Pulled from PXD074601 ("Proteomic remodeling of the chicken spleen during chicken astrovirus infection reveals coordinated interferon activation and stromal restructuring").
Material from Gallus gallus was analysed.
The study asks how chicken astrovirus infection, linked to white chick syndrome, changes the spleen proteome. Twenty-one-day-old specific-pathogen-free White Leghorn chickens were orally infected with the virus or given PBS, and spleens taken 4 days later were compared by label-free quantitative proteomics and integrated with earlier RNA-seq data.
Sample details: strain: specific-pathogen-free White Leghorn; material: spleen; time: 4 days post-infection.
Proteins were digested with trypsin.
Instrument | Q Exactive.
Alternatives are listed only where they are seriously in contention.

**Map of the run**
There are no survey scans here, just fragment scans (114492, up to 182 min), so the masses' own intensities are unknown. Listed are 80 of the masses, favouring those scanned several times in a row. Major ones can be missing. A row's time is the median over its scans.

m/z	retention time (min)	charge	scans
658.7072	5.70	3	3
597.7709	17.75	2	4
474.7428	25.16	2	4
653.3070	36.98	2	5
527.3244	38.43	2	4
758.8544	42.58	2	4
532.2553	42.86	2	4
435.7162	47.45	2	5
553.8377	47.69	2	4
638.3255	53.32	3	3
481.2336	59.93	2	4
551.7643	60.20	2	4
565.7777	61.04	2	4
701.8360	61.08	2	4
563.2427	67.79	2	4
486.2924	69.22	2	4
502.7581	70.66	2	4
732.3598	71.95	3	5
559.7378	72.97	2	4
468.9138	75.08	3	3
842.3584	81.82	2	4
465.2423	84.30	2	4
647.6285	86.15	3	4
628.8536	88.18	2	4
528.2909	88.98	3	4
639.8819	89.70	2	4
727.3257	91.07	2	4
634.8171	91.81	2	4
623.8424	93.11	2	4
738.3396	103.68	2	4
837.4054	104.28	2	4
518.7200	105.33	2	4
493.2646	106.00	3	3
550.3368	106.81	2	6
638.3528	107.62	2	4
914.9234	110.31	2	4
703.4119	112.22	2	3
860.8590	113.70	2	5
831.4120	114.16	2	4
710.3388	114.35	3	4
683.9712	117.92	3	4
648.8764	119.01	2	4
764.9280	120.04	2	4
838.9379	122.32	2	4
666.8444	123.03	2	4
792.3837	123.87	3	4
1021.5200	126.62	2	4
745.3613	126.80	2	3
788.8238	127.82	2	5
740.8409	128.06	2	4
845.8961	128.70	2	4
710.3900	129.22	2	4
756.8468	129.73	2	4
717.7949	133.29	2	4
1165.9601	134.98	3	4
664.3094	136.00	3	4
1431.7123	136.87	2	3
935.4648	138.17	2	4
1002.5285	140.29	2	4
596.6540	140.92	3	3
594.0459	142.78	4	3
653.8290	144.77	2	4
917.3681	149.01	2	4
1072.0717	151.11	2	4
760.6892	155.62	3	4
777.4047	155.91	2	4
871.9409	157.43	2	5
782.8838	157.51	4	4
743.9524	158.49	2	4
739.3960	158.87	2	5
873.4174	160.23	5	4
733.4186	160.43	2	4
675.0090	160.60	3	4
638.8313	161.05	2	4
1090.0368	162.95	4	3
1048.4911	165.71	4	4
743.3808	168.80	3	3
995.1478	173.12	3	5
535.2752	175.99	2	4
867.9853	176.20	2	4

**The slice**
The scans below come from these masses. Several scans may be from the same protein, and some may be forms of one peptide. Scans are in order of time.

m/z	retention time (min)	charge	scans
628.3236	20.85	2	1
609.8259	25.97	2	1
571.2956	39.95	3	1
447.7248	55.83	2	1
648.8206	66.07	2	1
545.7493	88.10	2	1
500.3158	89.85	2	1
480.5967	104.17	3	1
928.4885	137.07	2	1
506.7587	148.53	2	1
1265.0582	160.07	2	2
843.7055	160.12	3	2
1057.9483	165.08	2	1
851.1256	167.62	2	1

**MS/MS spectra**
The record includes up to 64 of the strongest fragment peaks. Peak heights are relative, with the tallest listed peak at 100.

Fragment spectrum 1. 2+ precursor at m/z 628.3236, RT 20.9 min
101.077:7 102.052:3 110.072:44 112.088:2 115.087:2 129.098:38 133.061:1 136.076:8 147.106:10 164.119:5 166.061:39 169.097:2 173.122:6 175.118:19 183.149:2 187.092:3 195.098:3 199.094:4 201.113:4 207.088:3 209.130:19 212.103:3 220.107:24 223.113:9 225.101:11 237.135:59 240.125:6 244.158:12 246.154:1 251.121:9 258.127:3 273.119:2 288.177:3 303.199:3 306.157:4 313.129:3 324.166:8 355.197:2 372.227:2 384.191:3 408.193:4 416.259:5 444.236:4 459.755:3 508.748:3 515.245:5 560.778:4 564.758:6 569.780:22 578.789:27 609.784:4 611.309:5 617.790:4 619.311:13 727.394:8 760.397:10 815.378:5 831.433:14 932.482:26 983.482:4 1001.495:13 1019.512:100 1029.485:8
Assigned peaks:
175.118  y1
416.259  y3
760.397  y6
831.433  y7
932.482  y8
1019.512  y9
578.789  y10 2+
237.135  b2
324.166  b3
1001.495  y9-H2O
569.780  y10-H2O 2+
306.157  b3-H2O
619.311  precursor-H2O 2+
207.088  HS-H2O internal
225.101  HS internal
110.072  imm H
112.088  imm R-NH3
Candidates, best first:
* VHSTATNEQLR - very strong, 99%
From: Tandem PRG2/PRG3 pair (PGR2/3, A0A1L1RYE4)

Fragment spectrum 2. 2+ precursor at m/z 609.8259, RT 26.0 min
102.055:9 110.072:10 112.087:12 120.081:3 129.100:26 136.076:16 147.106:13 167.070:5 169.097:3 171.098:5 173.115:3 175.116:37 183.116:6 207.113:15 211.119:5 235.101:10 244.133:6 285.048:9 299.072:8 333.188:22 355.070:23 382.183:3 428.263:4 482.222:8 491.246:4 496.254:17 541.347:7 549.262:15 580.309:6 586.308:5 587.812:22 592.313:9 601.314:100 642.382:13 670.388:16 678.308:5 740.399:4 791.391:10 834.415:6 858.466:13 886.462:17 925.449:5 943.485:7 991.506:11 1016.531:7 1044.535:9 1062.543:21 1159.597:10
Assigned peaks:
175.116  y1
333.188  y3
549.262  y5
678.308  y6
791.391  y7
991.506  y9
496.254  y9 2+
1062.543  y10
428.263  b4
541.347  b5
670.388  b6
886.462  b8
943.485  b9
1044.535  b10
211.119  b2-NH3
740.399  b7-NH3
858.466  a8
1016.531  a10
601.314  precursor-NH3 2+
102.055  imm E
112.087  imm R-NH3
Candidates, best first:
* RATVLESEGTR - very strong, 99%
From: Stomatin-like protein 2, mitochondrial (STOML2, A0A8V0YBI3)

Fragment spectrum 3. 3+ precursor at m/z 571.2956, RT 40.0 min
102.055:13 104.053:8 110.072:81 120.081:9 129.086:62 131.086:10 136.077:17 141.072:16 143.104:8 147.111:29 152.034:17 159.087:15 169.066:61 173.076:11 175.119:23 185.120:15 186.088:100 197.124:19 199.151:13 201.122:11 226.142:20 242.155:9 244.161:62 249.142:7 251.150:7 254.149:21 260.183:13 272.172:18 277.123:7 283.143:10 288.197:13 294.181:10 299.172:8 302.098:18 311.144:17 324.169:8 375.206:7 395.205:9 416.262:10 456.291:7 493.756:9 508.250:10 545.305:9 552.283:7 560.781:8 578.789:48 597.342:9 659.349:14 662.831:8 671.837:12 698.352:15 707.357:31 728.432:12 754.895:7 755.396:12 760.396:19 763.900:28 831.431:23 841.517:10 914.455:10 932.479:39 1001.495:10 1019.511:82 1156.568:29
Relative to scan 1, the neutral mass is about 456.23 Da heavier. Shared peaks include that scan's y1, y3, y6, y7, y8, y9 and y10 2+.
Assigned peaks:
175.119  y1
416.262  y3
545.305  y4
659.349  y5
760.396  y6
831.431  y7
932.479  y8
1019.511  y9
1156.568  y10
578.789  y10 2+
671.837  y12 2+
707.357  y13 2+
763.900  y14 2+
186.088  b2
299.172  b3
1001.495  y9-H2O
662.831  y12-H2O 2+
698.352  y13-H2O 2+
754.895  y14-H2O 2+
324.169  SVH internal
395.205  ASVH internal
102.055  imm E
110.072  imm H
755.396  y14-H2O 2+ iso1
Candidates, best first:
* GQLASVHSTATNEQLR - very strong, 99%
From: Tandem PRG2/PRG3 pair (PGR2/3, A0A1L1RYE4)

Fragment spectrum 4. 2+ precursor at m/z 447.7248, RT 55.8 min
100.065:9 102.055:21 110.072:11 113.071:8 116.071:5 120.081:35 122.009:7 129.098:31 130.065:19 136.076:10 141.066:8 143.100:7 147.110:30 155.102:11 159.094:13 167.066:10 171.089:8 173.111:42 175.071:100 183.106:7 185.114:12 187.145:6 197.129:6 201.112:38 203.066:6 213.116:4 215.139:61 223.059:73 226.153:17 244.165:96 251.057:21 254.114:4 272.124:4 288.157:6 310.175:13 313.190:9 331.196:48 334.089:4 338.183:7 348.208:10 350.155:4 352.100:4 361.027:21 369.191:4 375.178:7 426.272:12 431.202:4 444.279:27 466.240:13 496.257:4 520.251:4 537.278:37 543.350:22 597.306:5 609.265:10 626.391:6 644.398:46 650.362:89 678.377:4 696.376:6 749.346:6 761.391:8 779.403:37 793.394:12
Assigned peaks:
147.110  y1
244.165  y2
331.196  y3
444.279  y4
543.350  y5
644.398  y6
793.394  y7
352.100  b3
313.190  y3-H2O
426.272  y4-H2O
626.391  y6-H2O
334.089  b3-H2O
223.059  a2
Candidates, best first:
* TC[+45.9877]TVLSPK - very strong, 99%
From: Tandem PRG2/PRG3 pair (PGR2/3, A0A1L1RYE4)

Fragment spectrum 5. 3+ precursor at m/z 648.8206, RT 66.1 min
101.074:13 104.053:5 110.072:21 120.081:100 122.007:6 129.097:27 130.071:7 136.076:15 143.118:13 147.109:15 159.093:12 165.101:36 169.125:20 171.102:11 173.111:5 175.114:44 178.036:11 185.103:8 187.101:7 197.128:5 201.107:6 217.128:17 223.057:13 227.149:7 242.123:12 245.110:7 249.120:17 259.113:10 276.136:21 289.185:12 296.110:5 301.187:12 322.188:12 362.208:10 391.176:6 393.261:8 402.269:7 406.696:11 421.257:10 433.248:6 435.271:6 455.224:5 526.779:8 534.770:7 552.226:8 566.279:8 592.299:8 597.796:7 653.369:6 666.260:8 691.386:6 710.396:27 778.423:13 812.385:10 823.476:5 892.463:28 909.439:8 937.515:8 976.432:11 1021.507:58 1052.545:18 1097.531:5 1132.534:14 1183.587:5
Assigned peaks: nothing assigned
Candidates, best first: unknown
Some peaks fit a peptide that may have been co-isolated: FQENSQQLFR (2+), giving b2 276.136, y2 322.188, y3 435.271, y5 691.386, y6 778.423, y7 892.463, y8 1021.507

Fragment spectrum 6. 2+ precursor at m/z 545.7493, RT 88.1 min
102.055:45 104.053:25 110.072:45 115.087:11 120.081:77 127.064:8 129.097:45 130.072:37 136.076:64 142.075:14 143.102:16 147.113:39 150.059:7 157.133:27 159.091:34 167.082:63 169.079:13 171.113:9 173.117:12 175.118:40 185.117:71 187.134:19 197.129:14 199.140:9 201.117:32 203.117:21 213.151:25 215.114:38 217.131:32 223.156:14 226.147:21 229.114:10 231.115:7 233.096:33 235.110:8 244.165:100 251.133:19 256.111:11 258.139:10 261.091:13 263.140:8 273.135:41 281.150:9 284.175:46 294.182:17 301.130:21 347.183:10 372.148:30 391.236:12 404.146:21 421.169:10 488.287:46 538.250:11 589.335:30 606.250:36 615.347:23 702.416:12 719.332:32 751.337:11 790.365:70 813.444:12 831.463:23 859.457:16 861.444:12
Assigned peaks:
175.118  y1
421.169  y3
606.250  y5
719.332  y6
790.365  y7
301.130  b2
404.146  y3-NH3
273.135  a2
159.091  imm W
Candidates, best first:
* NWAIGQPC[+45.9877]R - very strong, 99%
From: Tandem PRG2/PRG3 pair (PGR2/3, A0A1L1RYE4)

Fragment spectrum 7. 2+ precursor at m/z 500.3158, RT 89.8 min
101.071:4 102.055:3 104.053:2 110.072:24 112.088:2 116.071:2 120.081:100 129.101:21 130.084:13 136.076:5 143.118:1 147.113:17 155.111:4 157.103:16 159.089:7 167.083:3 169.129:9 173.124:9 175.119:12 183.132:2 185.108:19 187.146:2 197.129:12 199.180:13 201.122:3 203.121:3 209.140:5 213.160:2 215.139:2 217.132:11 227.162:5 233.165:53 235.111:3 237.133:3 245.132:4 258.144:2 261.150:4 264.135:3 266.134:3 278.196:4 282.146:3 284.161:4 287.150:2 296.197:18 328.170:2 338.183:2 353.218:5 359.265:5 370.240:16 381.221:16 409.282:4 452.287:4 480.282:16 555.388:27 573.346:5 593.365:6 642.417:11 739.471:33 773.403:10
Assigned peaks:
147.113  y1
359.265  y3
555.388  y5
278.196  y5 2+
642.417  y6
739.471  y7
370.240  y7 2+
129.101  y1-H2O
130.084  y1-NH3
233.165  a2
197.129  PV internal
213.160  VI internal
264.135  PSP-H2O internal
282.146  PSP internal
284.161  SPV internal
296.197  PVV internal
409.282  PVVI internal
480.282  PSPVV internal
593.365  PSPVVI internal
120.081  imm F
Candidates, best first:
* FLPSPVVIK - moderate, 70%
From: Cullin 3 (CUL3, A0A8V1AA49), if the peptide is right

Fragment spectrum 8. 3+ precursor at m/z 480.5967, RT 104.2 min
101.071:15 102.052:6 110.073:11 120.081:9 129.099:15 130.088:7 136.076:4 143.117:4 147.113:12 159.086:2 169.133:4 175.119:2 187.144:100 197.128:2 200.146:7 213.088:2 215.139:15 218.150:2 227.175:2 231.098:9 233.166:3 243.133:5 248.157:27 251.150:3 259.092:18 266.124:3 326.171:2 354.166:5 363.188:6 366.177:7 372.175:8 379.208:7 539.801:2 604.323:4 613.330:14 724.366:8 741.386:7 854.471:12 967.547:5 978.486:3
Assigned peaks:
147.113  y1
248.157  y2
363.188  y3
613.330  y5
741.386  y6
854.471  y7
967.547  y8
215.139  b2
130.088  y1-NH3
724.366  y6-NH3
539.801  y9-H2O 2+
604.323  y10-H2O 2+
197.128  b2-H2O
326.171  b3-H2O
187.144  a2
227.175  II internal
231.098  EE-CO internal
243.133  IE internal
251.150  HI internal
259.092  EE internal
266.124  QH internal
354.166  IEE-H2O internal
366.177  HID internal
372.175  IEE internal
379.208  IQH internal
101.071  imm Q
110.073  imm H
Candidates, best first:
* TIEEIIQHIDTK - very strong, 99%
From: Flap endonuclease 1 (FEN1, Q5ZLN4)

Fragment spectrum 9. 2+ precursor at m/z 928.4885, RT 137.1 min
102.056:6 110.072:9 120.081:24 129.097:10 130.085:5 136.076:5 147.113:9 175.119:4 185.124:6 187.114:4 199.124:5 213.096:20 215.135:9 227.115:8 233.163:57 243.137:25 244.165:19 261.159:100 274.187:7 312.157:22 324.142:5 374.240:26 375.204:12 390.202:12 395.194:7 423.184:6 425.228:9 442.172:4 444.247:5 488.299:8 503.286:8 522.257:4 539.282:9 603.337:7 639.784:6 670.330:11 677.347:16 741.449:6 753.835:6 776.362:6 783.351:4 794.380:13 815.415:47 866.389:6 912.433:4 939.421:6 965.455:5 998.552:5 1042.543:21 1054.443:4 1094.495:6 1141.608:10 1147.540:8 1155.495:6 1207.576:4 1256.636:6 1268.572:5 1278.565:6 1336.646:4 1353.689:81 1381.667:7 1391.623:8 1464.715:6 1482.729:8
Assigned peaks:
147.113  y1
603.337  y5
815.415  y7
1042.543  y9
1141.608  y10
1256.636  y11
1353.689  y12
677.347  y12 2+
1482.729  y13
261.159  b2
374.240  b3
503.286  b4
130.085  y1-NH3
912.433  y8-NH3
1464.715  y13-H2O
233.163  a2
312.157  PDV internal
390.202  FLE internal
539.282  PDVIN internal
102.056  imm E
120.081  imm F
Candidates, best first:
* LFLEPDVINPDDVELK - very strong, 99%
From: Flap endonuclease 1 (FEN1, Q5ZLN4)
Likely interfering peptide: EKEAHGAAPEEELDEC[+45.9877]EQALLAEPK (3+), giving y2 244.165, y4 444.247, y7 741.449, b8 794.380, y9 998.552, b12 1278.565, y12 1391.623

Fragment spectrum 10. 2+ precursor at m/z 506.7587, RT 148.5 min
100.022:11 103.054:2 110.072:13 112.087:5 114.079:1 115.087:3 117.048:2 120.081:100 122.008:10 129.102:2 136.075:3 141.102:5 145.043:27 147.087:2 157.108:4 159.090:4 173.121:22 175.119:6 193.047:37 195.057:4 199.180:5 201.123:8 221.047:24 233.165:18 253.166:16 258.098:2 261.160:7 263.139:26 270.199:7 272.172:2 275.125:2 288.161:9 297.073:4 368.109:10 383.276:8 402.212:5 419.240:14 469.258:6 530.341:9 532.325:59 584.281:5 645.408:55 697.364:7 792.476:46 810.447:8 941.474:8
Assigned peaks:
263.139  y2
419.240  y3
532.325  y4
645.408  y5
792.476  y6
941.474  y7
368.109  b3
402.212  y3-NH3
193.047  a2
233.165  FL-CO internal
261.160  FL internal
297.073  C[+45.9877]F internal
383.276  LLR internal
530.341  FLLR internal
112.087  imm R-NH3
120.081  imm F
Candidates, best first:
* AC[+45.9877]FLLRPF - very strong, 99%
From: Tandem PRG2/PRG3 pair (PGR2/3, A0A1L1RYE4)

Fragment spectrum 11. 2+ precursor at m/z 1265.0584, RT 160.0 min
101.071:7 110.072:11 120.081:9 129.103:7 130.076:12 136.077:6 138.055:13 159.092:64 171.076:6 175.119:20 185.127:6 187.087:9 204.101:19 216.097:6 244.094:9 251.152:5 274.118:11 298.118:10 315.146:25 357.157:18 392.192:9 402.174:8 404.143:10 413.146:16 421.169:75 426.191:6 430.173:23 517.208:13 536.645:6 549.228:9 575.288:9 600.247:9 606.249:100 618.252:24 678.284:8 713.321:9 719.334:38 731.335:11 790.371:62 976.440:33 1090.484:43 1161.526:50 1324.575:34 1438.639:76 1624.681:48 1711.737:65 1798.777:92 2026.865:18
Relative to scan 6, this peptide measures about 1438.62 Da heavier. Shared peaks include scan 6's y1, y3, y5, y6 and y7.
Assigned peaks:
175.119  y1
421.169  y3
549.228  y4
606.249  y5
719.334  y6
790.371  y7
976.440  y8
1090.484  y9
1161.526  y10
1324.575  y11
1438.639  y12
1711.737  y14
1798.777  y15
2026.865  y17
618.252  b5
731.335  b6
404.143  y3-NH3
171.076  b2-H2O
357.157  b3-H2O
600.247  b5-H2O
713.321  b6-H2O
185.127  AI internal
216.097  QD-CO internal
244.094  QD internal
274.118  SW internal
315.146  WQ internal
402.174  SWQ internal
430.173  WQD internal
517.208  SWQD internal
101.071  imm Q
136.077  imm Y
159.092  imm W
Candidates, best first:
* TSWQDLSSWNYANWAIGQPC[+45.9877]R - very strong, 99%
From: Tandem PRG2/PRG3 pair (PGR2/3, A0A1L1RYE4)

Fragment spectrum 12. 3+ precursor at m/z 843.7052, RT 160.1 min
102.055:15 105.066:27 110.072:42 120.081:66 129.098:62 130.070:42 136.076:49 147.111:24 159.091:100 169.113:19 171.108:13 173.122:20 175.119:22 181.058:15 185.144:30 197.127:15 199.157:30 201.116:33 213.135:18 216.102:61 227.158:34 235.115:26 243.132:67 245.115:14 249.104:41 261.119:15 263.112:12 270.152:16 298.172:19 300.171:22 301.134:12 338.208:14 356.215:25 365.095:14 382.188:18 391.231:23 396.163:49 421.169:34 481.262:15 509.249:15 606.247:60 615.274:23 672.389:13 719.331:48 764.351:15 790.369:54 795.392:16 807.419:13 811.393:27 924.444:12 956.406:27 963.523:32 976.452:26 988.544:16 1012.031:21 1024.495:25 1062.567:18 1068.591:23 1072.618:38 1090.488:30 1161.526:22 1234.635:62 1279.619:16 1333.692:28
Same neutral mass as scan 11, in a different charge state and at about the same time. The peaks in common include that scan's y1, y3, y5, y6, y7, y8, y9 and y10.
Assigned peaks:
175.119  y1
421.169  y3
606.247  y5
719.331  y6
790.369  y7
976.452  y8
1090.488  y9
1161.526  y10
136.076  imm Y
159.091  imm W
Candidates, best first:
* TSWQDLSSWNYANWAIGQPC[+45.9877]R - strong, 90%
From: Tandem PRG2/PRG3 pair (PGR2/3, A0A1L1RYE4)

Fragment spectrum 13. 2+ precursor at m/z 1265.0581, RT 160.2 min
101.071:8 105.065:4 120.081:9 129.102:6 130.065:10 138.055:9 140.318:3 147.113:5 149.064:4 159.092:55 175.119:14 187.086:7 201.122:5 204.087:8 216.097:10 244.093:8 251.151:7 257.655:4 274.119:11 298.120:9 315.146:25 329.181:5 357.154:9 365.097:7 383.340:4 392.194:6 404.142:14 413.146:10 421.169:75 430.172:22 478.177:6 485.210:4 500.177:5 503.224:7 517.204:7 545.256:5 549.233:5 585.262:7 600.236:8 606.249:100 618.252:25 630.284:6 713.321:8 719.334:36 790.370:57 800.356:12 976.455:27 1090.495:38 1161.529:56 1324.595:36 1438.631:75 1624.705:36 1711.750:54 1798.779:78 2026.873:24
Same precursor as scan 11 and at about the same time. Recurring here: scan 11's y8, y9, y10, y11, y12, y14, y15 and y17.
Assigned peaks:
175.119  y1
421.169  y3
549.233  y4
606.249  y5
719.334  y6
790.370  y7
976.455  y8
1090.495  y9
1161.529  y10
1324.595  y11
1438.631  y12
1624.705  y13
1711.750  y14
1798.779  y15
2026.873  y17
503.224  b4
618.252  b5
404.142  y3-NH3
357.154  b3-H2O
485.210  b4-H2O
600.236  b5-H2O
713.321  b6-H2O
800.356  b7-H2O
201.122  LS internal
216.097  QD-CO internal
244.093  QD internal
274.119  SW internal
315.146  WQ internal
430.172  WQD internal
517.204  SWQD internal
101.071  imm Q
159.092  imm W
Candidates, best first:
* TSWQDLSSWNYANWAIGQPC[+45.9877]R - very strong, 99%
From: Tandem PRG2/PRG3 pair (PGR2/3, A0A1L1RYE4)

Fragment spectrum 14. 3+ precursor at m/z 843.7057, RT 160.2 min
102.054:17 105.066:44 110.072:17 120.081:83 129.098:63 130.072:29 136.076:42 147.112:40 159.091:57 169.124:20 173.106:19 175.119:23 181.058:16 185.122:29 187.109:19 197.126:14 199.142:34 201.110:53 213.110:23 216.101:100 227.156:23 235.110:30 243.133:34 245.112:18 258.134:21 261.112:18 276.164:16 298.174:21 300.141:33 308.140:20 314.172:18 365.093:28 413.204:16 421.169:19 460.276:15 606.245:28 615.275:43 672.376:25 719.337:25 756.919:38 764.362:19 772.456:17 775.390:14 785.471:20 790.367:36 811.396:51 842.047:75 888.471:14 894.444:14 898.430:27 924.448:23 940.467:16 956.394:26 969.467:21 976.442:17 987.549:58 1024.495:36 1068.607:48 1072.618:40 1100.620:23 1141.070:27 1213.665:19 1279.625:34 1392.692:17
Same precursor as scan 12 and at about the same time. Recurring here: scan 12's y1, y3, y5, y6, y7 and y8.
Assigned peaks:
175.119  y1
421.169  y3
606.245  y5
719.337  y6
790.367  y7
976.442  y8
136.076  imm Y
159.091  imm W
Candidates, best first:
* TSWQDLSSWNYANWAIGQPC[+45.9877]R - strong, 90%
From: Tandem PRG2/PRG3 pair (PGR2/3, A0A1L1RYE4)

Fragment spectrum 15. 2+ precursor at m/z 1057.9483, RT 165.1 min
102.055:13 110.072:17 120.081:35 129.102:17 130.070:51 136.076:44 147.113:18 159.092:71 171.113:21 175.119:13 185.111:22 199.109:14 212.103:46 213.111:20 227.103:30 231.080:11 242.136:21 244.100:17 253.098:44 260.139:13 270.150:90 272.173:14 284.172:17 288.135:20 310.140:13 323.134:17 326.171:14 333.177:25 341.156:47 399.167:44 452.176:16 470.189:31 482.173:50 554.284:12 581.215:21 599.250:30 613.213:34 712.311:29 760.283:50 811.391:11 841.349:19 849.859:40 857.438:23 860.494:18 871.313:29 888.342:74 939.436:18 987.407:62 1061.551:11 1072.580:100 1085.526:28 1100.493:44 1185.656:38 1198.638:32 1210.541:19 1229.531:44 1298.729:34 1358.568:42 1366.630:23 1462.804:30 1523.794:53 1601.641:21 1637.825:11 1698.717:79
Assigned peaks:
147.113  y1
333.177  y3
482.173  y4
613.213  y5
760.283  y6
888.342  y7
987.407  y8
1100.493  y9
1229.531  y10
1358.568  y11
1698.717  y14
849.859  y14 2+
288.135  b2
129.102  y1-H2O
871.313  y7-NH3
841.349  y14-NH3 2+
399.167  b3-H2O
260.139  a2
199.109  EP-CO internal
212.103  PN internal
227.103  EP internal
470.189  EPNE internal
712.311  PNEEEL internal
102.055  imm E
120.081  imm F
159.092  imm W
Candidates, best first:
* WTEPNEEELVQFMC[+45.9877]GEK - very strong, 99%
From: Flap endonuclease 1 (FEN1, Q5ZLN4)

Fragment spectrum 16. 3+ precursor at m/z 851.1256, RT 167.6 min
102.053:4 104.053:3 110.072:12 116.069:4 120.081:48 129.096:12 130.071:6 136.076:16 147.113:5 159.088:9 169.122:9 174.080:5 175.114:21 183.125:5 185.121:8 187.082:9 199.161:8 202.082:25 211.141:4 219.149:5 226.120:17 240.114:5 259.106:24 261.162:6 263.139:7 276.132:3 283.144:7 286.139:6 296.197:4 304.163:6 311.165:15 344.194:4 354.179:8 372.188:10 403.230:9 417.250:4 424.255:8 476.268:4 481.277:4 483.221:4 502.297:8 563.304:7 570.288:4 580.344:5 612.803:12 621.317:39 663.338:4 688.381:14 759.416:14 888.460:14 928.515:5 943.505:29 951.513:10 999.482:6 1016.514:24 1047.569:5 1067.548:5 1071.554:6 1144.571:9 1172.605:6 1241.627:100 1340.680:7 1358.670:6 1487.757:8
Assigned peaks:
304.163  y2
403.230  y3
502.297  y4
688.381  y5
759.416  y6
888.460  y7
1016.514  y8
1144.571  y9
1241.627  y10
621.317  y10 2+
1340.680  y11
1487.757  y12
202.082  b2
259.106  b3
372.188  b4
951.513  b10
999.482  y8-NH3
612.803  y10-NH3 2+
354.179  b4-H2O
1047.569  b11-NH3
344.194  a4
226.120  PQ internal
261.162  LF internal
417.250  GVLF internal
424.255  LPVN internal
481.277  PVNIG internal
483.221  PQQE internal
580.344  PVNIGV internal
102.053  imm E
120.081  imm F
Candidates, best first:
* NSGLPVNIGVLFVPQQEAWVVER - very strong, 99%
From: Stomatin-like protein 2, mitochondrial (STOML2, A0A8V0YBI3)

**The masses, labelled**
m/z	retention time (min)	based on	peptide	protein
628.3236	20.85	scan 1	VHSTATNEQLR	PGR2/3
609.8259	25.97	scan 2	RATVLESEGTR	STOML2
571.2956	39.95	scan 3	GQLASVHSTATNEQLR	PGR2/3
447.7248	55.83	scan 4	TC[+45.9877]TVLSPK	PGR2/3
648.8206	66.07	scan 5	unknown	-
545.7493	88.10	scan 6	NWAIGQPC[+45.9877]R	PGR2/3
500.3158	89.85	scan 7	FLPSPVVIK (uncertain)	CUL3, if the peptide is right
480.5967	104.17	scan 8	TIEEIIQHIDTK	FEN1
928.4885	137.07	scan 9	LFLEPDVINPDDVELK	FEN1
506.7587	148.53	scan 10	AC[+45.9877]FLLRPF	PGR2/3
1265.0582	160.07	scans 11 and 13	TSWQDLSSWNYANWAIGQPC[+45.9877]R	PGR2/3
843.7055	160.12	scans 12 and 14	TSWQDLSSWNYANWAIGQPC[+45.9877]R	PGR2/3
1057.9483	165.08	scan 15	WTEPNEEELVQFMC[+45.9877]GEK	FEN1
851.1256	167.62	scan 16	NSGLPVNIGVLFVPQQEAWVVER	STOML2

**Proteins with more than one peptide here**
- Scans 1, 3, 4, 6, 10, 11, 12, 13 and 14: 6 peptides of Tandem PRG2/PRG3 pair (PGR2/3, A0A1L1RYE4). These scans cover residues 61-76, 102-122, 126-133 and 141-148 of its 152 residues.
- Scans 2 and 16: 2 peptides of Stomatin-like protein 2, mitochondrial (STOML2, A0A8V0YBI3). These scans cover residues 34-56 and 206-216 of its 359 residues.
- Scans 8, 9 and 15: 3 peptides of Flap endonuclease 1 (FEN1, Q5ZLN4). These scans cover residues 255-266 and 282-314 of its 381 residues.